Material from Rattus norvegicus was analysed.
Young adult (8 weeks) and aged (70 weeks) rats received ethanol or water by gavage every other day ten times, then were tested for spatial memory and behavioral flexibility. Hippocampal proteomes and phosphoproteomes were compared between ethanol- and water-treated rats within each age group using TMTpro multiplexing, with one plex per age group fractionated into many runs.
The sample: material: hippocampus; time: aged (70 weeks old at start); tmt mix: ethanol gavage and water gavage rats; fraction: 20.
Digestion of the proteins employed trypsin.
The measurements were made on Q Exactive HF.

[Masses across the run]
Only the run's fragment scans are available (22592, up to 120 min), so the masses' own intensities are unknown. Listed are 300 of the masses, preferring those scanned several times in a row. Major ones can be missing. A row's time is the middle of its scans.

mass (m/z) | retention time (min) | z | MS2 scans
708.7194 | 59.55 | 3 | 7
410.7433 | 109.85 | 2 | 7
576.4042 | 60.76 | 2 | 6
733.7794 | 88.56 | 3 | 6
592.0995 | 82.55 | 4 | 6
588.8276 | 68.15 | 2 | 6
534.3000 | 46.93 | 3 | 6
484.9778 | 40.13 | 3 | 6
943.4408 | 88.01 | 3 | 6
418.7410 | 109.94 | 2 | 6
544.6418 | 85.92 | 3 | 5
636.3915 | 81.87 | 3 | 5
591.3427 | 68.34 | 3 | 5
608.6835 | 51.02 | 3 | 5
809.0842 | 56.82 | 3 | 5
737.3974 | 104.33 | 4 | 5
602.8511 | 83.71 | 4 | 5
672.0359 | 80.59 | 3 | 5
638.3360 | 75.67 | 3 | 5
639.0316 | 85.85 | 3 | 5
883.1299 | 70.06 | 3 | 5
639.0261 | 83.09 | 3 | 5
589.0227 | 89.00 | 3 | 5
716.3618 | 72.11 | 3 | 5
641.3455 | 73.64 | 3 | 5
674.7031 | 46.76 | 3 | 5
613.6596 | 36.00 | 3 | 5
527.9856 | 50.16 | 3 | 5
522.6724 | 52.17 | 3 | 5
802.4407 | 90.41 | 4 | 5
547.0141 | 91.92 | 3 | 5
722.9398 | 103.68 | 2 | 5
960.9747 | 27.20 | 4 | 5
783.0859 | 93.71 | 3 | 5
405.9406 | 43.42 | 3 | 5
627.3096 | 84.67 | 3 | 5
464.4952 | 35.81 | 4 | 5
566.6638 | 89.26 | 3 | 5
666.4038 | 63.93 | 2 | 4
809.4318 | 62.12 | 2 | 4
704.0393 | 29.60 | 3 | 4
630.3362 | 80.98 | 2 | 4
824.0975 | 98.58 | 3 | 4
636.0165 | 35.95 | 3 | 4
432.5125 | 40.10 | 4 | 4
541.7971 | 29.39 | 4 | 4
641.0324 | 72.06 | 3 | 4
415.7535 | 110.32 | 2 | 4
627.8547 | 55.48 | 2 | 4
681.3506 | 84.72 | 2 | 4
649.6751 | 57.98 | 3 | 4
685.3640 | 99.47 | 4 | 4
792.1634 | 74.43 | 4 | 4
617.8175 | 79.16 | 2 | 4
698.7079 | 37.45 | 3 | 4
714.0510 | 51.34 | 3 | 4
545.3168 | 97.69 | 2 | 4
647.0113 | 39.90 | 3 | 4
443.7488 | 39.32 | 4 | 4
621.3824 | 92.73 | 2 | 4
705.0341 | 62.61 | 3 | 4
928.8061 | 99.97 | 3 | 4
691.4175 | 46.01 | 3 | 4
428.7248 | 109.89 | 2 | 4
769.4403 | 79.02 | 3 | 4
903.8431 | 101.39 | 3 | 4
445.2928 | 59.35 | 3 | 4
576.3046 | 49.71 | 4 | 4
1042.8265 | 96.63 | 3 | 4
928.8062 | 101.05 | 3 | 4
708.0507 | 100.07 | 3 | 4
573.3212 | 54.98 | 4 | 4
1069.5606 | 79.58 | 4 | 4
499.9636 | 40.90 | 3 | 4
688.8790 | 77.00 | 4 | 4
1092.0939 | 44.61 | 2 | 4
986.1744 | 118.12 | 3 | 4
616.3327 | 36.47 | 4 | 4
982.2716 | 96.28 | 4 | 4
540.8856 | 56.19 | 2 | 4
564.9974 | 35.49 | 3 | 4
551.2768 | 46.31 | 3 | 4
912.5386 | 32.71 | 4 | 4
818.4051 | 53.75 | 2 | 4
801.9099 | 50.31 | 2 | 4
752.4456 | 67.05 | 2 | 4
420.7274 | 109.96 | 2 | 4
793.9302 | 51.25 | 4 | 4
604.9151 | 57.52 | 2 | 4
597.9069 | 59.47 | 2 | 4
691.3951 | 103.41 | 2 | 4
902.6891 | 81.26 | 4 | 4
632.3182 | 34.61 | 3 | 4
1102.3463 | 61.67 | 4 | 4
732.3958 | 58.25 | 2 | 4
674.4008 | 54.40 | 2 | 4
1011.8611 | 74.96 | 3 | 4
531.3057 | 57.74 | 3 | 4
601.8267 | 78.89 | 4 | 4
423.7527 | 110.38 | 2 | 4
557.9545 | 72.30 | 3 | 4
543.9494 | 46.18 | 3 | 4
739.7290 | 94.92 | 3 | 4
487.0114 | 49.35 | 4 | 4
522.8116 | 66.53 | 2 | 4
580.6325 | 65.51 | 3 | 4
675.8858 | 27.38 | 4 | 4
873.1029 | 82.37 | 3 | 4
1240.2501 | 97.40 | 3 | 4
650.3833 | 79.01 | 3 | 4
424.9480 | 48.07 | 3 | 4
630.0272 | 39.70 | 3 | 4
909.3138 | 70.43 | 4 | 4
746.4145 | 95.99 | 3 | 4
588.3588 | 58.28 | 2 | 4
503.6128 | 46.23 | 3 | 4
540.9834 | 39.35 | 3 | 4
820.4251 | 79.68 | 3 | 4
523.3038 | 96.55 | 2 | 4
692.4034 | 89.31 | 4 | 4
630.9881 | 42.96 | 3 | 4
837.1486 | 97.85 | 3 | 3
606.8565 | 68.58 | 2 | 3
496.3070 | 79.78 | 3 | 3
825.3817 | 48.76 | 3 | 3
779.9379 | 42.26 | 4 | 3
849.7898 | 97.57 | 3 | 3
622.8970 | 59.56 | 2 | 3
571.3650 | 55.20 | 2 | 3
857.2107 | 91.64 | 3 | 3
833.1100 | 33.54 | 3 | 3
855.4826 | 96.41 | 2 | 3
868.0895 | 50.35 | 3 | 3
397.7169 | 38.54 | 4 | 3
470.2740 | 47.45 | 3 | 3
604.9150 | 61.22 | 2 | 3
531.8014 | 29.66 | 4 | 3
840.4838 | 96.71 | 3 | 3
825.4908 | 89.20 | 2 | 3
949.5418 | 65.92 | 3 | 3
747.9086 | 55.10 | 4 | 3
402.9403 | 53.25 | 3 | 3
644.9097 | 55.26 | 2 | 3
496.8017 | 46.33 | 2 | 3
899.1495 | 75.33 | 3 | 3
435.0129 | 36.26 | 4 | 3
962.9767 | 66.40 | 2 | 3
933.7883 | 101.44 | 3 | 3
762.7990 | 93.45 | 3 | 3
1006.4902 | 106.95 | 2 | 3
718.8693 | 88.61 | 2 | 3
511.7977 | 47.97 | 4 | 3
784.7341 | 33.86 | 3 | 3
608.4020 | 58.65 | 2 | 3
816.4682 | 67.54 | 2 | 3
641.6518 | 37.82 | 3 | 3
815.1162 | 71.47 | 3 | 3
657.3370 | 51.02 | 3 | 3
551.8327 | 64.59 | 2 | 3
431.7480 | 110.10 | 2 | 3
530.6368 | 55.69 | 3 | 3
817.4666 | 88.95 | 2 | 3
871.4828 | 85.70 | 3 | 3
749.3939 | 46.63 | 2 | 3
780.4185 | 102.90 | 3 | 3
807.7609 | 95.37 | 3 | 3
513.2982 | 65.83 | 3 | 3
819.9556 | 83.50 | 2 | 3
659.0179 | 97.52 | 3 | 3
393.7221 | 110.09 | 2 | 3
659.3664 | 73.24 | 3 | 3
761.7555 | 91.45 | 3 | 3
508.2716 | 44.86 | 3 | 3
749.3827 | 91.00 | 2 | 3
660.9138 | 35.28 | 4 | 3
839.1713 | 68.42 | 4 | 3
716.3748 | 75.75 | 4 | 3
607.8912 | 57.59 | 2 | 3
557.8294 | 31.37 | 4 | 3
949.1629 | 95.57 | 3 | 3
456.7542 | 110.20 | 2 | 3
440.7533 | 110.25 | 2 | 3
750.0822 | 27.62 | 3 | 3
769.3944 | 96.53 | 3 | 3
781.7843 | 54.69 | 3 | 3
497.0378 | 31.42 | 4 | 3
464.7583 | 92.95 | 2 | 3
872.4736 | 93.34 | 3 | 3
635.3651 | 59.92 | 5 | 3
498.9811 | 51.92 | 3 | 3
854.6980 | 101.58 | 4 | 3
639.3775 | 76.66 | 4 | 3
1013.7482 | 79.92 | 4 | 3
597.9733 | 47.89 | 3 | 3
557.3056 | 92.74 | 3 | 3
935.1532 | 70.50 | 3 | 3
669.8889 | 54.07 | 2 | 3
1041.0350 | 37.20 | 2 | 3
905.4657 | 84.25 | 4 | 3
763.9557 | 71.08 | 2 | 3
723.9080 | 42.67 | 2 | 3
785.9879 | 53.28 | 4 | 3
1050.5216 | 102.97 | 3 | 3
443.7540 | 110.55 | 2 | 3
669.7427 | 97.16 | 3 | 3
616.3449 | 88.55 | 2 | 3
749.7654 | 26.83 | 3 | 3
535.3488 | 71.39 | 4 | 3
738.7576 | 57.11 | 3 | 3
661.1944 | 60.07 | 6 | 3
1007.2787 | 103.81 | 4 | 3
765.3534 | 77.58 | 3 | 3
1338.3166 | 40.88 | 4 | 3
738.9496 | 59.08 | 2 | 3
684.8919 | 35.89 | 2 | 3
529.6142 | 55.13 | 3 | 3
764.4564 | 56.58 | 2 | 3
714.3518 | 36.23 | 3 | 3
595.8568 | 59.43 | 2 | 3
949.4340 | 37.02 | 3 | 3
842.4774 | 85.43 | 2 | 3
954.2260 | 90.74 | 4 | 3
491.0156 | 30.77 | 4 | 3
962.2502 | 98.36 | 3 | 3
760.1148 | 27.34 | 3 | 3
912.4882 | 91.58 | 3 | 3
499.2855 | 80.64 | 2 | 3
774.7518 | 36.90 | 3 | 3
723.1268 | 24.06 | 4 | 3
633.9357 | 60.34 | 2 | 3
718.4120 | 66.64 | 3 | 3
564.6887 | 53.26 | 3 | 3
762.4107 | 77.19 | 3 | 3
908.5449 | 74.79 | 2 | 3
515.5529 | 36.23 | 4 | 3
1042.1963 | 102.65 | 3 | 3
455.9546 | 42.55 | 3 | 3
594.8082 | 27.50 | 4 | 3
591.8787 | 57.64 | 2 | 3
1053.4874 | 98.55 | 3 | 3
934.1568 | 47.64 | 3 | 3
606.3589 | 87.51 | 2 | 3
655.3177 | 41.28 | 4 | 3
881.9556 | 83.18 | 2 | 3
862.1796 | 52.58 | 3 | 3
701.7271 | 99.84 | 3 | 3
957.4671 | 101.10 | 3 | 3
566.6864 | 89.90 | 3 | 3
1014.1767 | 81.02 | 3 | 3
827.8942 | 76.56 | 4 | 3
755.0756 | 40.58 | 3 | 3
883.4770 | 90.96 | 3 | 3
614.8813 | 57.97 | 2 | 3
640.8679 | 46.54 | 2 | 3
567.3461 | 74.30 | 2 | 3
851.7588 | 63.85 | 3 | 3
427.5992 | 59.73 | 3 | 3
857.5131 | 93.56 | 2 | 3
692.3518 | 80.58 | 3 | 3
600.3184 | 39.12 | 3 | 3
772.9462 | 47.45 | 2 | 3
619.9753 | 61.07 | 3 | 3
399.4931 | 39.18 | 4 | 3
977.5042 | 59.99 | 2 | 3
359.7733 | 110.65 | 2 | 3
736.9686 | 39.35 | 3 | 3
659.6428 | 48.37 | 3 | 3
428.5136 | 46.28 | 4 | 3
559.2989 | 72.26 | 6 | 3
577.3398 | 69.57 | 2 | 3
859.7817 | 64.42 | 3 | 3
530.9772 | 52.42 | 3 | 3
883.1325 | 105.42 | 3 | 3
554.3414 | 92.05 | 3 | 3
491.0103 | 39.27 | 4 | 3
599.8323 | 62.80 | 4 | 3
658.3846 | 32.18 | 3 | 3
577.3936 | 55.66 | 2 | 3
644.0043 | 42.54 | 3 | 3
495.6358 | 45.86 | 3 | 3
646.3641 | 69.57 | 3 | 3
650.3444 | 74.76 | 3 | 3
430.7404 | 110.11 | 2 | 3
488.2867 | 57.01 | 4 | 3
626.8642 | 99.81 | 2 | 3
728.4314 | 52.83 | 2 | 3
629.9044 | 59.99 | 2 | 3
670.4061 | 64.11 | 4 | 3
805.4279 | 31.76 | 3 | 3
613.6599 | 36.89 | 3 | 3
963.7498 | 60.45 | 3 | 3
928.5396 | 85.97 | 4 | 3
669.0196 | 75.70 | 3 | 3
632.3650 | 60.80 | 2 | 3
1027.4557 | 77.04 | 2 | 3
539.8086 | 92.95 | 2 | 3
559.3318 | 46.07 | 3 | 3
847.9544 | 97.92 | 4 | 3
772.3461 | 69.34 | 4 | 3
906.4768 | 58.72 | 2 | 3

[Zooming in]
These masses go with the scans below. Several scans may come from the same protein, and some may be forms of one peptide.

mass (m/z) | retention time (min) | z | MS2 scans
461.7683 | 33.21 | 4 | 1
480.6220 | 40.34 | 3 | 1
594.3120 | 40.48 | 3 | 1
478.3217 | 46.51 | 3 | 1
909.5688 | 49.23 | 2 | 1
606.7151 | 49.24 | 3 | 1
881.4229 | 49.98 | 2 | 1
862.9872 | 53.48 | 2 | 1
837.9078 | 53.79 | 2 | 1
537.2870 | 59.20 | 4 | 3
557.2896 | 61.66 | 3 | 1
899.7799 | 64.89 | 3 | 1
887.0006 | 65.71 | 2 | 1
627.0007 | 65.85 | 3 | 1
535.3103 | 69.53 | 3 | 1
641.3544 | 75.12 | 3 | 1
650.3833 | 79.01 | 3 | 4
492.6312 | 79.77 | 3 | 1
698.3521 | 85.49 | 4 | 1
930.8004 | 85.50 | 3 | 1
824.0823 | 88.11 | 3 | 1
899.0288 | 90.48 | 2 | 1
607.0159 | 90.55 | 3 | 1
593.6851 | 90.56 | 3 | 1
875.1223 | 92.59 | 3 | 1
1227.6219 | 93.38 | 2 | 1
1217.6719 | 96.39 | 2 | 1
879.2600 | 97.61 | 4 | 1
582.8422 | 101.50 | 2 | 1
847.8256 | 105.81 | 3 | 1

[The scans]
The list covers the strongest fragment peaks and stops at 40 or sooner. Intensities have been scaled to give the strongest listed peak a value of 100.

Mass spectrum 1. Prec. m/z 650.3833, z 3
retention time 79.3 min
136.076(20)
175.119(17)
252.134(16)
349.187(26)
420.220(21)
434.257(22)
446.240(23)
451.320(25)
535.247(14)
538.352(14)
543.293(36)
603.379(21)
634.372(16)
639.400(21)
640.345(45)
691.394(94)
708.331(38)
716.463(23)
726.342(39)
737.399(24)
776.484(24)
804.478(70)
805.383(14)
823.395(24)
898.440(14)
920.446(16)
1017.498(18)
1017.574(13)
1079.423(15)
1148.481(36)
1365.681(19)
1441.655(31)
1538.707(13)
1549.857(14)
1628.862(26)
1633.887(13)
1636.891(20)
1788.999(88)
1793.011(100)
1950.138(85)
Fragment ions: no assignments
Assignment: no peptide assigned

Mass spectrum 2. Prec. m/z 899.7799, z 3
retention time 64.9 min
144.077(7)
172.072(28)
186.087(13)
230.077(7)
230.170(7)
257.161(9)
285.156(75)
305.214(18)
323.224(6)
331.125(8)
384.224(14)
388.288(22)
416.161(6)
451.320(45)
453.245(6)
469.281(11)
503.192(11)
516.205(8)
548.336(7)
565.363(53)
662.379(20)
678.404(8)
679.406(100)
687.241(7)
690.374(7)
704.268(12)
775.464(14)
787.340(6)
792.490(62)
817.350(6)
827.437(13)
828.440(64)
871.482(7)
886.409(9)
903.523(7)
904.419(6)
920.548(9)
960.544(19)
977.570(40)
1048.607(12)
Fragment ions: y1 +K(+304.21) (451.320); y2 +N (565.363); y3 +N (679.406); y4 +L (792.490); y5 +Q (920.548); y6 +G (977.570); y7 +A (1048.607); b2 +NG (172.072); b3 +L (285.156); b4 +V (384.224); b9 (904.419); y2-NH3 (548.336); y3-NH3 (662.379); y4-NH3 (775.464); y5-NH3 (903.523); y6-NH3 (960.544); b5-H2O (453.245); b8-H2O (787.340); b9-H2O (886.409); a2 (144.077); a3 (257.161); int(NA) (186.087); int(ND) (230.077); int(TND) (331.125); whole tag (305.214)
Assignment: NGLVSSC(+57.02)SVIGMTNDNAGQLNNK(+304.21)
Confidence in the match: 0.99
Other candidates: none close
From: Microtubule-associated protein (Map4, A0A8I5ZRQ1)

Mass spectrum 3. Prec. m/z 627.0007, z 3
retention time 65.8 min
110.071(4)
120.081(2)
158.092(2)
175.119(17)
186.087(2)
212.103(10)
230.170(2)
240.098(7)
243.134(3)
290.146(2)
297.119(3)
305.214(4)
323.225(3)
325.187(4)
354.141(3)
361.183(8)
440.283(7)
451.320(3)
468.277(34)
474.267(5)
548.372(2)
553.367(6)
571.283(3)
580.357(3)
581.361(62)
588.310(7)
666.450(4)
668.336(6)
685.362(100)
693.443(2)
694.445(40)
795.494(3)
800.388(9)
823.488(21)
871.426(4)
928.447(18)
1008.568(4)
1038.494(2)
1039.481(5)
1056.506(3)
Fragment ions: y1 +R (175.119); y2 +D (290.146); y3 +A (361.183); y4 +I (474.267); y5 +N (588.310); y6 +P (685.362); y7 +D (800.388); y8 +A (871.426); y9 +G (928.447); y10 +Q (1056.506); b1 +(+304.21)-Y (468.277); b2 +L (581.361); b3 +L (694.445); b4 +E (823.488); b6 +QG (1008.568); y1-NH3 (158.092); y5-NH3 (571.283); y6-NH3 (668.336); y10-H2O (1038.494); y10-NH3 (1039.481); a1 (440.283); a2 (553.367); a3 (666.450); a4 (795.494); int(QG) (186.087); int(PN) (212.103); int(LE) (243.134); int(PNI) (325.187); whole tag (305.214)
Assignment: (+304.21)-YLLEQGADPNIADR
Confidence in the match: 0.99
Other candidates: none close
From: Ankyrin repeat domain-containing protein 34A (Ankrd34a, Q5BJT1)

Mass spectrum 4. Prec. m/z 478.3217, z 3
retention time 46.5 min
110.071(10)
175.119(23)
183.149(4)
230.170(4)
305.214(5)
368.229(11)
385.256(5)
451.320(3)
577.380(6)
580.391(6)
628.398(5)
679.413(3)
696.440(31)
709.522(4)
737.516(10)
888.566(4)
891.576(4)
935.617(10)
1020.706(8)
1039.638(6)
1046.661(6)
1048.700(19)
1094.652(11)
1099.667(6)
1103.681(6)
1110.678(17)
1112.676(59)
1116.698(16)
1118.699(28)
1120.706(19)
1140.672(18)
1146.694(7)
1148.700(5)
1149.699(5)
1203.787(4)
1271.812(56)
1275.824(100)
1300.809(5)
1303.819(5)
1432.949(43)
Fragment ions: y1 +R (175.119); y3 +PL (385.256); y6 +PTL (696.440); b1 +(+304.21)-K(+304.21) (737.516); b3 +PT (935.617); b4 +L (1048.700); y3-NH3 (368.229); y6-NH3 (679.413); a1 (709.522); a4 (1020.706); precursor (1432.949); whole tag (305.214)
Assignment: (+304.21)-K(+304.21)PTLPLR
Confidence in the match: 0.60
Other candidates: none close
From: C-Maf-inducing protein (Cmip, A0A0G2JYB9), if the peptide is right

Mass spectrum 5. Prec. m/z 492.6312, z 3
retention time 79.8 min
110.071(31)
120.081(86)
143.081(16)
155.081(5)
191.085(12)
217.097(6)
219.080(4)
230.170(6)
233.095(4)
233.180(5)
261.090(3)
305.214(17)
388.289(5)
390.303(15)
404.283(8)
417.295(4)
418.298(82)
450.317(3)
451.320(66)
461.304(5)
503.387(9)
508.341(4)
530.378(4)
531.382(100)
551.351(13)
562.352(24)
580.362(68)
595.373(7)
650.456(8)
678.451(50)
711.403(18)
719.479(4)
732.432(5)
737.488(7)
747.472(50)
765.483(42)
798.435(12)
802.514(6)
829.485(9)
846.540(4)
Fragment ions: y1 +K(+304.21) (451.320); y2 +E (580.362); y3 +M (711.403); y4 +S (798.435); b1 +(+304.21)-L (418.298); b2 +I (531.382); b3 +F (678.451); b4 +S (765.483); y2-H2O (562.352); b4-H2O (747.472); a1 (390.303); a2 (503.387); a3 (650.456); a4 (737.488); int(SM-CO) (191.085); int(SM) (219.080); int(ME-CO) (233.095); int(ME) (261.090); immonium F (120.081); whole tag (305.214)
Assignment: (+304.21)-LIFSMEK(+304.21)
Confidence in the match: 0.99
Other candidates: none close
From: Protein odr-4 homolog (Odr4, A0A8I6AVP7)

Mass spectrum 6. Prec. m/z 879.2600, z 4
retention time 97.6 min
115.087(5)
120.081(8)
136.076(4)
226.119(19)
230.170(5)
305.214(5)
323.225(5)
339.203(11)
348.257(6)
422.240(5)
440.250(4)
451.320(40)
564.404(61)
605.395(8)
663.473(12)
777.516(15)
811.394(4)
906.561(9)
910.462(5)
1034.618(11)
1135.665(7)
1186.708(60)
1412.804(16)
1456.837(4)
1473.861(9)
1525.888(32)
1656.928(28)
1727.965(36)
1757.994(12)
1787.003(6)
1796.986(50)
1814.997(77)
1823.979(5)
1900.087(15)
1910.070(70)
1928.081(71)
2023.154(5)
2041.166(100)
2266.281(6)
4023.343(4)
Fragment ions: y1 +K(+304.21) (451.320); y2 +L (564.404); y3 +V (663.473); y4 +N (777.516); y5 +E (906.561); y7 +GA (1034.618); y8 +T (1135.665); y11 +PQL (1473.861); b5 (1186.708); b7 +PE (1412.804); b8 +L (1525.888); b9 +M (1656.928); b10 +A (1727.965); b11 +S (1814.997); b12 +L (1928.081); b13 +L (2041.166); b15 +PQ (2266.281); y11-NH3 (1456.837); b11-H2O (1796.986); b12-H2O (1910.070); b13-H2O (2023.154); a11 (1787.003); a12 (1900.087); int(PQ) (226.119); int(LPQ) (339.203); int(PQLT) (440.250); immonium F (120.081); whole tag (305.214)
Assignment: (+304.21)-SNFTK(+304.21)PELMASLLPQLTGAENVLK(+304.21)
Confidence in the match: 0.99
Other candidates: none close
From: NCK associated protein 1 like (Nckap1l, A0ABK0L3V1)

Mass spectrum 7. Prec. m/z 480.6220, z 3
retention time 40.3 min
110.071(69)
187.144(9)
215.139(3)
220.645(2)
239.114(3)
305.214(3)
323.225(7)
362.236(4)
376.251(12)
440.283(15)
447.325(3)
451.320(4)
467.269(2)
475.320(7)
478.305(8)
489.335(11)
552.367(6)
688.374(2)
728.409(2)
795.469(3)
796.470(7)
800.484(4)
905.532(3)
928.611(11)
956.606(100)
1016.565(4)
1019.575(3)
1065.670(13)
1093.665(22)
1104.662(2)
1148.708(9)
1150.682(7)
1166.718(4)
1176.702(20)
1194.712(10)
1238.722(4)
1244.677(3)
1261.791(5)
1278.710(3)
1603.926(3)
Fragment ions: no assignments
Assignment: unassigned

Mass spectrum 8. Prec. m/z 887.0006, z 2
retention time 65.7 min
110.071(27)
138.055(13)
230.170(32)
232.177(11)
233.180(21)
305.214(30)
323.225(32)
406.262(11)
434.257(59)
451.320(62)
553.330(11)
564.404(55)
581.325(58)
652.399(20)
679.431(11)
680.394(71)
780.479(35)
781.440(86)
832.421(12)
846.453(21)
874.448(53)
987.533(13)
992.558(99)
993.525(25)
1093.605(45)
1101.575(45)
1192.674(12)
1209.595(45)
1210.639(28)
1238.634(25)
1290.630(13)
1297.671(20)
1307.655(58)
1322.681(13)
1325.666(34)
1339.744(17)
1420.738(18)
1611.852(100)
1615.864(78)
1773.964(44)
Fragment ions: y1 +K(+304.21) (451.320); y2 +I (564.404); y3 +D (679.431); y4 +T (780.479); y6 +PD (992.558); y7 +T (1093.605); y8 +V (1192.674); y9 +F (1339.744); b1 +(+304.21)-E (434.257); b2 +F (581.325); b3 +V (680.394); b4 +T (781.440); b6 +PD (993.525); b8 +TD (1209.595); b9 +I (1322.681); a1 (406.262); a2 (553.330); a3 (652.399); whole tag (305.214)
Assignment: (+304.21)-EFVTPDTDIK(+304.21)
Confidence in the match: 0.99
Other candidates: none close
From: NCK associated protein 1 like (Nckap1l, A0ABK0L3V1)

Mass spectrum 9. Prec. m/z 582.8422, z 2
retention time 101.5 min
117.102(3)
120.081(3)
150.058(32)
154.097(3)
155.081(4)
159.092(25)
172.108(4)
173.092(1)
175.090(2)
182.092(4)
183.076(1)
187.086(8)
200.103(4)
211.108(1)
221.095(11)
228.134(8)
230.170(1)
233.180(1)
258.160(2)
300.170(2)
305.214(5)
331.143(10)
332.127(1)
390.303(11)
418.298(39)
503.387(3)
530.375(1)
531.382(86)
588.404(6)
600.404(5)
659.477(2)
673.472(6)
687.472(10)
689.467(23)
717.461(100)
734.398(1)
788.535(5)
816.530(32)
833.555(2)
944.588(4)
Fragment ions: y1 +M (150.058); y2 +A (221.095); b1 +(+304.21)-I (418.298); b2 +L (531.382); b3 +W (717.461); b4 +V (816.530); b5 +Q (944.588); y3-H2O (331.143); y3-NH3 (332.127); a1 (390.303); a2 (503.387); a3 (689.467); a4 (788.535); int(QA-CO) (172.108); int(QA) (200.103); int(VQ) (228.134); int(LW) (300.170); immonium W (159.092); whole tag (305.214)
Assignment: (+304.21)-ILWVQAM
Confidence in the match: 0.99
Other candidates: none close
From: Calcium-dependent secretion activator 1 (Cadps, Q62717)

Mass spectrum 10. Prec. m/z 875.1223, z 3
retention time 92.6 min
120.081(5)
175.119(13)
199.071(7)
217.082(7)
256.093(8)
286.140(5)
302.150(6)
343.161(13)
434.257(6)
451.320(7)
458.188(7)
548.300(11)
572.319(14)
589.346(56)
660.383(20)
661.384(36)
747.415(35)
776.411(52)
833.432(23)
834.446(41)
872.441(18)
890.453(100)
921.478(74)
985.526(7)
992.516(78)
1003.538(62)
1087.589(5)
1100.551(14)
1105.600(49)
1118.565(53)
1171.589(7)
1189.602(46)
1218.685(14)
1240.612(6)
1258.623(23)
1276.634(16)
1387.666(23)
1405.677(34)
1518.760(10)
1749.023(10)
Fragment ions: y1 +R (175.119); y5 (589.346); y6 +A (660.383); y7 +S (747.415); y8 +S (834.446); y9 +S (921.478); y10 +A (992.516); y11 +L (1105.600); y12 +I (1218.685); b1 +(+304.21)-E (434.257); b2 +N (548.300); b3 +L (661.384); b4 +D (776.411); b5 +G (833.432); b6 +G (890.453); b7 +L (1003.538); b8 +D (1118.565); b9 +A (1189.602); b10 +S (1276.634); b11 +E (1405.677); b12 +I (1518.760); y5-NH3 (572.319); y11-H2O (1087.589); b6-H2O (872.441); b7-H2O (985.526); b8-H2O (1100.551); b9-H2O (1171.589); b10-H2O (1258.623); b11-H2O (1387.666); int(SE-H2O) (199.071); int(SE) (217.082); int(LDG) (286.140); int(PGF) (302.150); int(NLD) (343.161); immonium F (120.081)
Assignment: (+304.21)-ENLDGGLDASEILASSSAPGFIR
Confidence in the match: 0.99
Other candidates: none close
From: Tyrosine-protein kinase (Abl2, F1M0N1)

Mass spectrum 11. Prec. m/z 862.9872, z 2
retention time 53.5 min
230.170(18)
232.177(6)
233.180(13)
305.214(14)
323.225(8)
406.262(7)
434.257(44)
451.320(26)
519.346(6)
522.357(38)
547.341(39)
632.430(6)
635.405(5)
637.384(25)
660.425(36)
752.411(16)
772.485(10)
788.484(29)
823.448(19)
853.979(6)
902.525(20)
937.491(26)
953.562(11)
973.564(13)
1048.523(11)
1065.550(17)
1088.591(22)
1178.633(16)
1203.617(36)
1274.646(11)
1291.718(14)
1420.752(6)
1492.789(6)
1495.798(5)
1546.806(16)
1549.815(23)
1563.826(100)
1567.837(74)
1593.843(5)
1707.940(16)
Fragment ions: y1 +K(+304.21) (451.320); y2 +A (522.357); y3 +D (637.384); y4 +D (752.411); y5 +A (823.448); y6 +N (937.491); y7 +Q (1065.550); y8 +L (1178.633); y9 +L (1291.718); b1 +(+304.21)-E (434.257); b2 +L (547.341); b3 +L (660.425); b4 +Q (788.484); b5 +N (902.525); b6 +A (973.564); b7 +D (1088.591); b8 +D (1203.617); b9 +A (1274.646); y7-NH3 (1048.523); a1 (406.262); a2 (519.346); a3 (632.430); precursor-H2O(2+) (853.979); whole tag (305.214)
Assignment: (+304.21)-ELLQNADDAK(+304.21)
Confidence in the match: 0.99
Other candidates: none close
From: Sacsin (Sacs, D4A1D3)

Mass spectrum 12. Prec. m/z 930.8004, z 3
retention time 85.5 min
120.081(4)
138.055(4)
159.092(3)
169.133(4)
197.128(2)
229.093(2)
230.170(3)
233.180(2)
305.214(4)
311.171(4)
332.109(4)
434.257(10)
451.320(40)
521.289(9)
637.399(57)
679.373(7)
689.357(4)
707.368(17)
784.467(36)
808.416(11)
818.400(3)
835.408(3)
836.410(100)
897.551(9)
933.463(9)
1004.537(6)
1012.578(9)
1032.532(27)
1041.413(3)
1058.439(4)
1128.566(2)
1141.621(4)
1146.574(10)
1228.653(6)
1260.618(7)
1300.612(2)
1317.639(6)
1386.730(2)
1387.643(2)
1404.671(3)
Fragment ions: y1 +K(+304.21) (451.320); y2 +W (637.399); y3 +F (784.467); y4 +L (897.551); y5 +D (1012.578); y6 +E (1141.621); y7 +S (1228.653); y9 +GT (1386.730); b1 +(+304.21)-E (434.257); b2 +S (521.289); b3 +W (707.368); b4 +E (836.410); b5 +P (933.463); b6 +V (1032.532); b7 +N (1146.574); b8 +N (1260.618); b9 +G (1317.639); b10 +S (1404.671); b3-H2O (689.357); b4-H2O (818.400); b7-H2O (1128.566); b9-NH3 (1300.612); b10-NH3 (1387.643); a3 (679.373); a4 (808.416); a6 (1004.537); int(PV-CO) (169.133); int(PV) (197.128); int(NN) (229.093); int(PVN) (311.171); int(SED) (332.109); immonium F (120.081); immonium W (159.092); whole tag (305.214)
Assignment: (+304.21)-ESWEPVNNGSGTSEDLFWK(+304.21)
Confidence in the match: 0.99
Other candidates: none close
From: Calcium-dependent secretion activator 1 (Cadps, Q62717)

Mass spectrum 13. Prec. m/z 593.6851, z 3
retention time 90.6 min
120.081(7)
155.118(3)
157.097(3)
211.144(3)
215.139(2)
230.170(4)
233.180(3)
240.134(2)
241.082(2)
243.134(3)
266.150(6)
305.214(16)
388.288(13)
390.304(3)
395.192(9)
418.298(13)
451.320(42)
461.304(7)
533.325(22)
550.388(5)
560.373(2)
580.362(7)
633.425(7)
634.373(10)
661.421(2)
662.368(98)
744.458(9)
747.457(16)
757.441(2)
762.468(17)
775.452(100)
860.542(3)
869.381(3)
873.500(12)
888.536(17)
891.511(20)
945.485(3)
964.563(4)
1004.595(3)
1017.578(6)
Fragment ions: y1 +K(+304.21) (451.320); y2 +V (550.388); y3 +T(-18.01) (633.425); y4 +E (762.468); y5 +E (891.511); y6 +I (1004.595); b1 +(+304.21)-I (418.298); b2 +D (533.325); b3 +E (662.368); b4 +L (775.452); b5 +I (888.536); b6 +E (1017.578); y4-H2O (744.458); y5-H2O (873.500); b4-H2O (757.441); a1 (390.304); a3 (634.373); a4 (747.457); a5 (860.542); int(EL-CO) (215.139); int(EL) (243.134); whole tag (305.214)
Assignment: (+304.21)-IDELIEET(-18.01)VK(+304.21)
Confidence in the match: 0.85
Other candidates: none close
From: Calcium-dependent secretion activator 1 (Cadps, Q62717)

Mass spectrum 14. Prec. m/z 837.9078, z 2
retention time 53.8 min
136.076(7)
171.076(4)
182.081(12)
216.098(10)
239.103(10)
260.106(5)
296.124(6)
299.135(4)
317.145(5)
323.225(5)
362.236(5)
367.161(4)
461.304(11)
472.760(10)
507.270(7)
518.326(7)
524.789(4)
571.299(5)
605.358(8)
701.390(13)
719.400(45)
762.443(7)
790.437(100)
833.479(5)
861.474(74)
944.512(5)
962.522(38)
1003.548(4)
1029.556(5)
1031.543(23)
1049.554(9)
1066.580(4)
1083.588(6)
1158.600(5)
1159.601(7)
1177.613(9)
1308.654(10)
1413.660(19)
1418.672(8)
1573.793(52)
Fragment ions: y1 +Y (182.081); y2 +G (239.103); y3 +G (296.124); y4 +A (367.161); b1 +(+304.21)-G (362.236); b2 +V (461.304); b3 +G (518.326); b4 +S (605.358); b5 +N (719.400); b6 +A (790.437); b7 +A (861.474); b8 +T (962.522); b9 +S (1049.554); b10 +Q (1177.613); b11 +M (1308.654); b5-H2O (701.390); b8-H2O (944.512); b9-H2O (1031.543); b10-H2O (1159.601); a6 (762.443); a7 (833.479); int(SQ) (216.098); int(QM) (260.106); int(TSQ-H2O) (299.135); int(TSQ) (317.145); immonium Y (136.076)
Assignment: (+304.21)-GVGSNAATSQMAGGY
Confidence in the match: 0.99
Other candidates: none close
From: Plasmolipin (Pllp, P47987)

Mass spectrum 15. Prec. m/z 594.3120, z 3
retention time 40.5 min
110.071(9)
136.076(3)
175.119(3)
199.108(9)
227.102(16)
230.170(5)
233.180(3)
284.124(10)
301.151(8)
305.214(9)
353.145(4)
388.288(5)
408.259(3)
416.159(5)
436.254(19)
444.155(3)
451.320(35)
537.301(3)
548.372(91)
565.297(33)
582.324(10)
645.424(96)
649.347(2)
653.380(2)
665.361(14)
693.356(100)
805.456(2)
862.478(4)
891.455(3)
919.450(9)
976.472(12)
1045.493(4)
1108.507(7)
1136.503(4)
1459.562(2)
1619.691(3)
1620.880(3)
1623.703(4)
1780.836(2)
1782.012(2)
Fragment ions: y1 +K(+304.21) (451.320); y2 +P (548.372); y3 +P (645.424); y4 +C(+57.02) (805.456); y5 +G (862.478); b1 +(+304.21)-M (436.254); b2 +E (565.297); b3 +Q (693.356); b5 +PE (919.450); b6 +G (976.472); b7 +C(+57.02) (1136.503); a1 (408.259); a2 (537.301); a3 (665.361); a5 (891.455); a7 (1108.507); int(PE-CO) (199.108); int(PE) (227.102); int(PEG) (284.124); int(PEGC(+57.02)) (444.155); whole tag (305.214)
Assignment: (+304.21)-MEQPEGC(+57.02)PPK(+304.21)
Confidence in the match: 0.99
Other candidates: none close
From: Tyrosine-protein kinase (Abl2, F1M0N1)

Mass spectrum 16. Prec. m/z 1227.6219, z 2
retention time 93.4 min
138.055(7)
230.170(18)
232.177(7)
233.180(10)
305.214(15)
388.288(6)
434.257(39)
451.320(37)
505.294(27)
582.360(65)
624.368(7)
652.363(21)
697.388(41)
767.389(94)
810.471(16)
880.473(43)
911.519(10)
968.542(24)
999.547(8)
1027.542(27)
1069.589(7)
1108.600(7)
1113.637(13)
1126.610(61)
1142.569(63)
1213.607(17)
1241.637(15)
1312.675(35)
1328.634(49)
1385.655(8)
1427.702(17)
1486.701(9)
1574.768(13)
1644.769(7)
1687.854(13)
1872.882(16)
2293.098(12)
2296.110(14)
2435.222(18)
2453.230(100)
Fragment ions: y1 +K(+304.21) (451.320); y2 +M (582.360); y3 +D (697.388); y4 +I (810.471); y5 +T (911.519); y6 +G (968.542); y7 +T (1069.589); y8 +G (1126.610); y9 +D (1241.637); y10 +A (1312.675); y11 +D (1427.702); y12 +F (1574.768); y13 +L (1687.854); b1 +(+304.21)-E (434.257); b2 +A (505.294); b3 +F (652.363); b4 +D (767.389); b5 +L (880.473); b6 +F (1027.542); b7 +D (1142.569); b8 +A (1213.607); b9 +D (1328.634); b10 +G (1385.655); b11 +T (1486.701); b13 +GT (1644.769); b15 +ID (1872.882); y8-H2O (1108.600); a3 (624.368); a6 (999.547); whole tag (305.214)
Assignment: (+304.21)-EAFDLFDADGTGTIDMK(+304.21)
Confidence in the match: 0.99
Other candidates: none close
From: Centrin 2 (Cetn2, G3V9W0)

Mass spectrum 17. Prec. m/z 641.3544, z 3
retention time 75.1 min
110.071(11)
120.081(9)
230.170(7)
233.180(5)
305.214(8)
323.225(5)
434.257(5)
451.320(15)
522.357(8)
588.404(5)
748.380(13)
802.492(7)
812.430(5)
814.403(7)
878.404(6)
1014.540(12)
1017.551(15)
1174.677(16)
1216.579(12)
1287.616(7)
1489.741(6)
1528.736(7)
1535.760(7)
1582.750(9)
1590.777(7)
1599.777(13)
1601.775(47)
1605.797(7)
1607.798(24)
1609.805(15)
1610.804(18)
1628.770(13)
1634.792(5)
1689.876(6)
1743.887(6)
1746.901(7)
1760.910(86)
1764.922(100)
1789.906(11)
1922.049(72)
Fragment ions: y1 +K(+304.21) (451.320); y2 +A (522.357); y8 (1174.677); b1 +(+304.21)-E (434.257); b4 +QAD (748.380); b8 (1216.579); b9 +A (1287.616); precursor (1922.049); immonium F (120.081); whole tag (305.214)
Assignment: (+304.21)-EQADFAVEALAK(+304.21), carrying a sodium ion in place of a proton (+21.982 Da) at an undetermined site
Confidence in the match: 0.40
Other candidates: none close
From: Myosin-10 (Myh10, Q9JLT0), if the peptide is right

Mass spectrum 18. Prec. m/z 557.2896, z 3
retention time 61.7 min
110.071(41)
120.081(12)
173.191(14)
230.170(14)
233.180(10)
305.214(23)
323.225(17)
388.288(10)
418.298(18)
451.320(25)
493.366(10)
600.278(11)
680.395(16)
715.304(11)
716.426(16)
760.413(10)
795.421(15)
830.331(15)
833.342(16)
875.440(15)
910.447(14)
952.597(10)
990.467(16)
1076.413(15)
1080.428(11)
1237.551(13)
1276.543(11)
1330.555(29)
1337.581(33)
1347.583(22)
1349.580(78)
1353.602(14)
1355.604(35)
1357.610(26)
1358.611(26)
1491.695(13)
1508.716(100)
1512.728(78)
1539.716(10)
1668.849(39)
Fragment ions: y1 +K(+304.21) (451.320); y4 +E(+21.98)TG (760.413); y5 +D (875.440); y6 +D (990.467); b1 +(+304.21)-L (418.298); b3 +FD (680.395); b4 +D (795.421); b5 +D (910.447); immonium F (120.081); whole tag (305.214)
Assignment: (+304.21)-LFDDDETGK(+304.21) with a sodium ion in place of a proton (+21.982 Da); the site is not settled
Confidence in the match: 0.90
Other candidates: none close
From: Centrin 2 (Cetn2, G3V9W0)

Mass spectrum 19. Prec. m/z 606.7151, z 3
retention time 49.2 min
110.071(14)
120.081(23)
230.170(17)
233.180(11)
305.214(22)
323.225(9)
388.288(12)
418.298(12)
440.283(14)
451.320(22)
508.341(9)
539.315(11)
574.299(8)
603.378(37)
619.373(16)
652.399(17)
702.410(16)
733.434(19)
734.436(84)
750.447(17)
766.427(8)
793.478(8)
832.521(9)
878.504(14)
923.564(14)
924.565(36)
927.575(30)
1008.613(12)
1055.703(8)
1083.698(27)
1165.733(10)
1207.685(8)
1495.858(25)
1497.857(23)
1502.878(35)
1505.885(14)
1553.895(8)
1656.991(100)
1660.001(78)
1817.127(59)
Fragment ions: y1 +K(+304.21) (451.320); y4 +PGE (734.436); b2 +(+304.21)-SF (539.315); b3 +L (652.399); y3-H2O (619.373); immonium F (120.081); whole tag (305.214)
Assignment: (+304.21)-SFLK(+304.21)PGEK(+304.21)
Confidence in the match: 0.95
Other candidates: none close
From: Paraspeckle component 1 (Pspc1, Q4KLH4)

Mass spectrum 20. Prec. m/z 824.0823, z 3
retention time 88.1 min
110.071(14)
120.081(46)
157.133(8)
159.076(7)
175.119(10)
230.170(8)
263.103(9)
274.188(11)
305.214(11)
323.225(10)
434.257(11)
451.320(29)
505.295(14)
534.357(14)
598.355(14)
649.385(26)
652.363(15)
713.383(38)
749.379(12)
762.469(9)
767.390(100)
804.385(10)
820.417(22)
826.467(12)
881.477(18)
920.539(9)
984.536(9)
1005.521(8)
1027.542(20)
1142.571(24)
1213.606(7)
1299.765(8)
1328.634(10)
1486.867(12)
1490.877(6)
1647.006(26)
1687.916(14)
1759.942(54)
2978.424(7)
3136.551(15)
Compared with scan 16, this peptide measures about 16.00 Da heavier. Shared peaks include scan 16's b2, b3, b4, b6, b7, b8, b9 and y1. Moved by the same mass: scan 16's y2 to 598.355, y3 to 713.383, y4 to 826.467, y6 to 984.536.
Fragment ions: y1 +K(+304.21) (451.320); y2 +M(+15.99) (598.355); y3 +D (713.383); y4 +I (826.467); y6 +GT (984.536); b1 +(+304.21)-E (434.257); b2 +A (505.295); b3 +F (652.363); b4 +D (767.390); b6 +LF (1027.542); b7 +D (1142.571); b8 +A (1213.606); b9 +D (1328.634); y2-CH4SO (534.357); y3-CH4SO (649.385); y4-CH4SO (762.469); y6-CH4SO (920.539); b4-H2O (749.379); int(GT) (159.076); int(FD) (263.103); immonium F (120.081); whole tag (305.214)
Assignment: (+304.21)-EAFDLFDADGTGTIDM(+15.99)K(+304.21)
Confidence in the match: 0.99
Other candidates: none close
From: Centrin 2 (Cetn2, G3V9W0)

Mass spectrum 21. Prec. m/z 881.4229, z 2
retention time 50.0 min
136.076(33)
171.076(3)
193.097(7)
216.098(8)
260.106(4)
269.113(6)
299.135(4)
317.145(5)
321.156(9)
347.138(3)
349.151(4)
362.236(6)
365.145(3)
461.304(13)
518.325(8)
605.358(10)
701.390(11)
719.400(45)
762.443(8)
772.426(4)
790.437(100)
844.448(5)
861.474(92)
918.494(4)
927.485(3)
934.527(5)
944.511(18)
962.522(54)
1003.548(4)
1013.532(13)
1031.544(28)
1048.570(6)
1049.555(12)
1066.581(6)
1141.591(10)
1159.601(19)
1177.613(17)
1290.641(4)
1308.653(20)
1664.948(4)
Compared with scan 14, the neutral mass is about 87.03 Da heavier. Shared peaks include that scan's b4, b5, b6, b7, b8, b9, b10 and b11. Moved by the same mass: scan 14's y1 to 269.113 (y2 here).
Fragment ions: y2 +YS (269.113); b1 +(+304.21)-G (362.236); b2 +V (461.304); b3 +G (518.325); b4 +S (605.358); b5 +N (719.400); b6 +A (790.437); b7 +A (861.474); b8 +T (962.522); b9 +S (1049.555); b10 +Q (1177.613); b11 +M (1308.653); y4-H2O (365.145); b5-H2O (701.390); b6-H2O (772.426); b7-NH3 (844.448); b8-H2O (944.511); b9-H2O (1031.544); b10-H2O (1159.601); b11-H2O (1290.641); a6 (762.443); a8 (934.527); int(SQ) (216.098); int(QM) (260.106); int(TSQ-H2O) (299.135); int(TSQ) (317.145); int(SQM) (347.138); int(AGGY) (349.151); immonium Y (136.076)
Assignment: (+304.21)-GVGSNAATSQMAGGYS
Confidence in the match: 0.99
Other candidates: none close
From: Plasmolipin (Pllp, P47987)

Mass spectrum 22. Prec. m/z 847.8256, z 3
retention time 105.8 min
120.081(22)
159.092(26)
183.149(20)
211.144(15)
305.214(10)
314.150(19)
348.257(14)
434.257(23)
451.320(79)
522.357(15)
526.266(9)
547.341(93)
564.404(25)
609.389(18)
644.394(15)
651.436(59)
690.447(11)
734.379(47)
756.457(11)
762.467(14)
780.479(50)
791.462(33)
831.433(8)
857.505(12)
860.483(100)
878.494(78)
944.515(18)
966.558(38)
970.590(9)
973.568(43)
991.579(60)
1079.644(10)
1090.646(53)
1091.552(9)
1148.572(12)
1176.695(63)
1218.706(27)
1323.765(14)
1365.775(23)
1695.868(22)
Fragment ions: y1 +K(+304.21) (451.320); y2 +L (564.404); y3 +S (651.436); y4 +E (780.479); y5 +W (966.558); y6 +L (1079.644); y7 +P (1176.695); y8 +F (1323.765); b1 +(+304.21)-E (434.257); b2 +I (547.341); b3 +P (644.394); b4 +F (791.462); b5 +S (878.494); b6 +L (991.579); b7 +V (1090.646); b8 +Q (1218.706); b9 +F (1365.775); y4-H2O (762.467); b5-H2O (860.483); b6-H2O (973.568); int(IP-CO) (183.149); int(IP) (211.144); int(PLWE) (526.266); immonium F (120.081); immonium W (159.092); whole tag (305.214)
Assignment: (+304.21)-EIPFSLVQFPLWESLK(+304.21)
Confidence in the match: 0.99
Other candidates: none close
From: Mitochondrial S-adenosylmethionine carrier protein (Slc25a26, A0A8I6AAR8)

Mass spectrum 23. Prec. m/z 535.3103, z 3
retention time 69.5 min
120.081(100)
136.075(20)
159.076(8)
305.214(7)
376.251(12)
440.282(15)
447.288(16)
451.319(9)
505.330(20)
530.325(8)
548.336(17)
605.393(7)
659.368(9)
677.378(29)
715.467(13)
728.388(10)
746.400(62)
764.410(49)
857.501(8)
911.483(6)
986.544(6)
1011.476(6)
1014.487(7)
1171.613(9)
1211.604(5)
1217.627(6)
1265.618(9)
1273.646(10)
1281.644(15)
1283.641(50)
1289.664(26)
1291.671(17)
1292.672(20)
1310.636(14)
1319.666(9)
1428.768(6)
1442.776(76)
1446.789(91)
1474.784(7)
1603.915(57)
Fragment ions: y1 +K(+304.21) (451.319); y5 (857.501); y6 +E (986.544); b1 +(+304.21)-A (376.251); y2-NH3 (505.330); precursor (1603.915); whole tag (305.214)
Assignment: (+304.21)-ALEEALEAK(+304.21), carrying a sodium ion in place of a proton (+21.982 Da) at an undetermined site
Confidence in the match: 0.40
Other candidates: (+304.21)-AAYVSDELK(+304.21) 0.10
From: Myosin-10 (Myh10, Q9JLT0) (or a close relative), if the peptide is right

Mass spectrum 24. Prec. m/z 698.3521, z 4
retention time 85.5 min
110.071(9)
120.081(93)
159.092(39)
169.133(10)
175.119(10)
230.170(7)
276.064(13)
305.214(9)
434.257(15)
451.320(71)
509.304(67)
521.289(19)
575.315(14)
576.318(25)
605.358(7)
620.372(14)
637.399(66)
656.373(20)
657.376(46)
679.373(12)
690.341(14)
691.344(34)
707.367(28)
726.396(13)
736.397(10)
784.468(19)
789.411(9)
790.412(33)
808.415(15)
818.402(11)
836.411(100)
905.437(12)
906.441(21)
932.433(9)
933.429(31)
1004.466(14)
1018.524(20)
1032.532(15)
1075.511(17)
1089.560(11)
The same neutral mass as scan 12, at another charge and at about the same time. The peaks in common include that scan's b1, b2, b3, b4, b6, y1, y2 and y3.
Fragment ions: y1 +K(+304.21) (451.320); y2 +W (637.399); y3 +F (784.468); b1 +(+304.21)-E (434.257); b2 +S (521.289); b3 +W (707.367); b4 +E (836.411); b6 +PV (1032.532); y2-NH3 (620.372); b4-H2O (818.402); a3 (679.373); a4 (808.415); immonium F (120.081); immonium W (159.092); whole tag (305.214)
Assignment: (+304.21)-ESWEPVNNGSGTSEDLFWK(+304.21)
Confidence in the match: 0.90
Other candidates: none close
From: Calcium-dependent secretion activator 1 (Cadps, Q62717)
Probably mixed in: (+304.21)-GFFC(+57.02)DAALDVDGETLR/3 at m/z 697.34, with y1 (175.119); b2 (509.304); y5 (575.315); b3 (656.373); y6 (690.341); y7 (789.411)

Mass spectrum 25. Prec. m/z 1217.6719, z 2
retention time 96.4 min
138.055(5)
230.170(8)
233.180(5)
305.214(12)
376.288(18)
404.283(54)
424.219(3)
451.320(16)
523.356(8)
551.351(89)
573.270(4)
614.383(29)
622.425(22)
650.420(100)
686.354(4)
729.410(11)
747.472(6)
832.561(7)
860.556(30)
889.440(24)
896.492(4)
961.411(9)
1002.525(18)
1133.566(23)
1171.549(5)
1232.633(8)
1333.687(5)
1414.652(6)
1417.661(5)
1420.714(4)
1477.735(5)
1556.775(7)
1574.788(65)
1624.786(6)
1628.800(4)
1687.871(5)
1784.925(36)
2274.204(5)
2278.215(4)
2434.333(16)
Fragment ions: y1 +K(+304.21) (451.320); y2 +Y (614.383); y3 +D (729.410); y4 +C(+57.02) (889.440); y5 +L (1002.525); y6 +M (1133.566); y7 +V (1232.633); y8 +T (1333.687); y9 +S (1420.714); y10 +G (1477.735); y11 +P (1574.788); y12 +L (1687.871); y13 +P (1784.925); b1 +(+304.21)-V (404.283); b2 +F (551.351); b3 +V (650.420); b4 +P (747.472); b5 +L (860.556); y11-H2O (1556.775); a1 (376.288); a2 (523.356); a3 (622.425); a5 (832.561); precursor (2434.333); int(PGSTVM) (573.270); whole tag (305.214)
Assignment: (+304.21)-VFVPLPGSTVMLC(+57.02)DYK(+304.21)
Confidence in the match: 0.99
Other candidates: none close
From: Protein odr-4 homolog (Odr4, A0A8I6AVP7)

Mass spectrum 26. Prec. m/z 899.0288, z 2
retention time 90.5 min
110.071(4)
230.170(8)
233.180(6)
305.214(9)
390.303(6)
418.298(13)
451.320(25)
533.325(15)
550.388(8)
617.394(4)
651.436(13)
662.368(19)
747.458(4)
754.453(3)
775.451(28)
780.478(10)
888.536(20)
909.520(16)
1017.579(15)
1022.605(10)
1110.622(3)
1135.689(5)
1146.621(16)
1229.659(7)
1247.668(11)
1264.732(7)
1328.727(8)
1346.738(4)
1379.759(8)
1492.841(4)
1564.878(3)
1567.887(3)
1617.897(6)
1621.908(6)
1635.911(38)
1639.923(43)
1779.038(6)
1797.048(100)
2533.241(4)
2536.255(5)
Compared with scan 13, this peptide measures about 18.01 Da heavier. Recurring here: that scan's b1, b2, b3, b4, b5, b6, y1 and y2. Shifted by that mass: scan 13's y3 to 651.436, y4 to 780.478, y5 to 909.520, y6 to 1022.605.
Fragment ions: y1 +K(+304.21) (451.320); y2 +V (550.388); y3 +T (651.436); y4 +E (780.478); y5 +E (909.520); y6 +I (1022.605); y7 +L (1135.689); y8 +E (1264.732); y9 +D (1379.759); b1 +(+304.21)-I (418.298); b2 +D (533.325); b3 +E (662.368); b4 +L (775.451); b5 +I (888.536); b6 +E (1017.579); b7 +E (1146.621); b8 +T (1247.668); b9 +V (1346.738); b8-H2O (1229.659); b9-H2O (1328.727); a1 (390.303); a4 (747.458); precursor (1797.048); whole tag (305.214)
Assignment: (+304.21)-IDELIEETVK(+304.21)
Confidence in the match: 0.99
Other candidates: none close
From: Calcium-dependent secretion activator 1 (Cadps, Q62717)

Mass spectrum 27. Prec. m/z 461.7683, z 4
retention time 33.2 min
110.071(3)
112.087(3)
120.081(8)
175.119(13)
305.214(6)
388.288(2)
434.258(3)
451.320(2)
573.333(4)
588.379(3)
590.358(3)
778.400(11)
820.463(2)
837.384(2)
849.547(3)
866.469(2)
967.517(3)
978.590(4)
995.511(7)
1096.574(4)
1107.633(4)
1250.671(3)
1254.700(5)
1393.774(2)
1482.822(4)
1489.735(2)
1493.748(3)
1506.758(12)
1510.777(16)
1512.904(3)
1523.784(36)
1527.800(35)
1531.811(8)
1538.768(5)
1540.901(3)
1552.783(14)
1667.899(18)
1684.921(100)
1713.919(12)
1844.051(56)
Fragment ions: y1 +R (175.119); y4 +IK(+304.21)E (849.547); y5 +E (978.590); y6 +E (1107.633); y7 +F (1254.700); b1 +(+304.21)-E (434.258); b2 +R (590.358); b4 +FE (866.469); b5 +E (995.511); b7 +IK(+304.21) (1540.901); y8-NH3 (1393.774); b2-NH3 (573.333); a5 (967.517); a7 (1512.904); precursor (1844.051); immonium R-NH3 (112.087); immonium F (120.081); whole tag (305.214)
Assignment: (+304.21)-ERFEEIK(+304.21)ER
Confidence in the match: 0.90
Other candidates: none close
From: Calcium-dependent secretion activator 1 (Cadps, Q62717)

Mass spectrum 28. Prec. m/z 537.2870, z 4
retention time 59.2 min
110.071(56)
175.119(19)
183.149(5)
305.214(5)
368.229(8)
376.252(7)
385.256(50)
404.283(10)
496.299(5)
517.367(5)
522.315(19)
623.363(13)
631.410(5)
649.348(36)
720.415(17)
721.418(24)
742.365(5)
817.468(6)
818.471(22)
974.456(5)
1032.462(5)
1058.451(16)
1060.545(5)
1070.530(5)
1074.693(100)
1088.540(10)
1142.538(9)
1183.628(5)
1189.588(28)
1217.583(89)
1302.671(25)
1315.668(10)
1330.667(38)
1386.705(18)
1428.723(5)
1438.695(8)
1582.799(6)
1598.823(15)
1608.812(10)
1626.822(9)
Fragment ions: no assignments
Assignment: unidentified

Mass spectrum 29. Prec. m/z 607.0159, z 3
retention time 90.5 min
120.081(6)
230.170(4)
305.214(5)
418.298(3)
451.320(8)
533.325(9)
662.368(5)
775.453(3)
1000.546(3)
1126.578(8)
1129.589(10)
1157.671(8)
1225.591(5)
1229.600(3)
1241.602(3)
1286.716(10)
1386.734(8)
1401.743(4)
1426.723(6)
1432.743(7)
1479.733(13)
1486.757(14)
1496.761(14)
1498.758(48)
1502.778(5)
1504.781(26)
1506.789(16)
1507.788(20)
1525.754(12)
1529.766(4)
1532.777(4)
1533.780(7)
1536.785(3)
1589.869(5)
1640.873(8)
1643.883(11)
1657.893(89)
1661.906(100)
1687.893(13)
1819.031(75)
Fragment ions: y1 +K(+304.21) (451.320); y7 (1157.671); y8 +E (1286.716); y9 +D (1401.743); b1 +(+304.21)-I (418.298); b2 +D (533.325); b3 +E (662.368); b4 +L (775.453); precursor (1819.031); whole tag (305.214)
Assignment: (+304.21)-IDELIEETVK(+304.21) and a sodium ion in place of a proton (+21.982 Da), position not fixed by the fragments
Confidence in the match: 0.40
Other candidates: none close
From: Calcium-dependent secretion activator 1 (Cadps, Q62717), if the peptide is right

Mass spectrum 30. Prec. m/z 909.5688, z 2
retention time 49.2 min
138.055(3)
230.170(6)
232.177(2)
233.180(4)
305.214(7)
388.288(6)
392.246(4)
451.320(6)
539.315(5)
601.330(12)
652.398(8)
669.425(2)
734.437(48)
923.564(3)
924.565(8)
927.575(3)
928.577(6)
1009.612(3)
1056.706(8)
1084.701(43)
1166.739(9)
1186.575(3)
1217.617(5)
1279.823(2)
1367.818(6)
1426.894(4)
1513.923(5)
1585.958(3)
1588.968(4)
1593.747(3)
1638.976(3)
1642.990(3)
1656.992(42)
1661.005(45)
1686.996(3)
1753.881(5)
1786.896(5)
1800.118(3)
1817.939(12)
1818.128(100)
The same neutral mass as scan 19, in a different charge state and at about the same time. The peaks in common include that scan's b2, b3, y1 and y4.
Fragment ions: y1 +K(+304.21) (451.320); y4 +PGE (734.437); y5 +K(+304.21) (1166.739); y6 +L (1279.823); y7 +F (1426.894); b1 +(+304.21)-S (392.246); b2 +F (539.315); b3 +L (652.398); b4 +K(+304.21) (1084.701); b7 +PGE (1367.818); a4 (1056.706); precursor (1818.128); whole tag (305.214)
Assignment: (+304.21)-SFLK(+304.21)PGEK(+304.21)
Confidence in the match: 0.99
Other candidates: none close
From: Paraspeckle component 1 (Pspc1, Q4KLH4)

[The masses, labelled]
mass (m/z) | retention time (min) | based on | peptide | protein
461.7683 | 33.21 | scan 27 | (+304.21)-ERFEEIK(+304.21)ER | Cadps
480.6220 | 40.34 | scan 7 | unknown | -
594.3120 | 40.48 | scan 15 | (+304.21)-MEQPEGC(+57.02)PPK(+304.21) | Abl2
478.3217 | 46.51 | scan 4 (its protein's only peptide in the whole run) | (+304.21)-K(+304.21)PTLPLR (uncertain) | Cmip, if the peptide is right (rests on one peptide)
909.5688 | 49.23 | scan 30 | (+304.21)-SFLK(+304.21)PGEK(+304.21) | Pspc1
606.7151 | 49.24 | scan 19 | (+304.21)-SFLK(+304.21)PGEK(+304.21) | Pspc1
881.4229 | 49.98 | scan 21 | (+304.21)-GVGSNAATSQMAGGYS | Pllp
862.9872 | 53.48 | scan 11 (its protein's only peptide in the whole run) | (+304.21)-ELLQNADDAK(+304.21) | Sacs (rests on one peptide)
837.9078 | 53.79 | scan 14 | (+304.21)-GVGSNAATSQMAGGY | Pllp
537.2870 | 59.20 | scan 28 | unknown | -
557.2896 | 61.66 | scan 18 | (+304.21)-LFDDDETGK(+304.21) + a sodium ion in place of a proton (+21.982 Da) (site open) | Cetn2
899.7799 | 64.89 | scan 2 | NGLVSSC(+57.02)SVIGMTNDNAGQLNNK(+304.21) | Map4
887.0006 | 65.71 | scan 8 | (+304.21)-EFVTPDTDIK(+304.21) | Nckap1l
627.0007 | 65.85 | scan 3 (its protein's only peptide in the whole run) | (+304.21)-YLLEQGADPNIADR | Ankrd34a (rests on one peptide)
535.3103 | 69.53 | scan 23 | (+304.21)-ALEEALEAK(+304.21) with a sodium ion in place of a proton (+21.982 Da) (unlocalised) (only a guess) | Myh10 (or a close relative), if the peptide is right
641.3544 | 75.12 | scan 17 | (+304.21)-EQADFAVEALAK(+304.21) with a sodium ion in place of a proton (+21.982 Da) (unlocalised) (only a guess) | Myh10, if the peptide is right
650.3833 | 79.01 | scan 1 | unknown | -
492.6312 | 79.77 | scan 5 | (+304.21)-LIFSMEK(+304.21) | Odr4
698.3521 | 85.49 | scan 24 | (+304.21)-ESWEPVNNGSGTSEDLFWK(+304.21) | Cadps
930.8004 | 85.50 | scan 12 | (+304.21)-ESWEPVNNGSGTSEDLFWK(+304.21) | Cadps
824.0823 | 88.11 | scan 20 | (+304.21)-EAFDLFDADGTGTIDM(+15.99)K(+304.21) | Cetn2
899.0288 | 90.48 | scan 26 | (+304.21)-IDELIEETVK(+304.21) | Cadps
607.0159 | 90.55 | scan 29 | (+304.21)-IDELIEETVK(+304.21) with a sodium ion in place of a proton (+21.982 Da) (unlocalised) (only a guess) | Cadps, if the peptide is right
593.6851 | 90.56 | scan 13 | (+304.21)-IDELIEET(-18.01)VK(+304.21) | Cadps
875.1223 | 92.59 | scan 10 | (+304.21)-ENLDGGLDASEILASSSAPGFIR | Abl2
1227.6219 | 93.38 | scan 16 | (+304.21)-EAFDLFDADGTGTIDMK(+304.21) | Cetn2
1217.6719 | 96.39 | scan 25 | (+304.21)-VFVPLPGSTVMLC(+57.02)DYK(+304.21) | Odr4
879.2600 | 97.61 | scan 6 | (+304.21)-SNFTK(+304.21)PELMASLLPQLTGAENVLK(+304.21) | Nckap1l
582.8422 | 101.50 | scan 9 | (+304.21)-ILWVQAM | Cadps
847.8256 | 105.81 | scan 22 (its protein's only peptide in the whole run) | (+304.21)-EIPFSLVQFPLWESLK(+304.21) | Slc25a26 (rests on one peptide)

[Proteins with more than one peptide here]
- Scans 5 and 25: 2 peptides of Protein odr-4 homolog (Odr4, A0A8I6AVP7). These scans cover residues 111-117 and 340-355 of its 447 residues.
- Scans 6 and 8: 2 peptides of NCK associated protein 1 like (Nckap1l, A0ABK0L3V1). These scans cover residues 883-906 and 945-954 of its 1172 residues.
- Scans 9, 12, 13, 24, 26 and 27: 4 peptides of Calcium-dependent secretion activator 1 (Cadps, Q62717). These scans cover residues 611-617, 775-783, 988-1006 and 1102-1111 of its 1289 residues. Scan 29 may belong here too.
- Scans 10 and 15: 2 peptides of Tyrosine-protein kinase (Abl2, F1M0N1). These scans cover residues 502-511 and 588-610 of its 1208 residues.
- Scans 14 and 21: 2 peptides of Plasmolipin (Pllp, P47987). These scans cover residues 167-182 of its 182 residues.
- Scans 16, 18 and 20: 2 peptides of Centrin 2 (Cetn2, G3V9W0). These scans cover residues 198-214 and 275-283 of its 335 residues.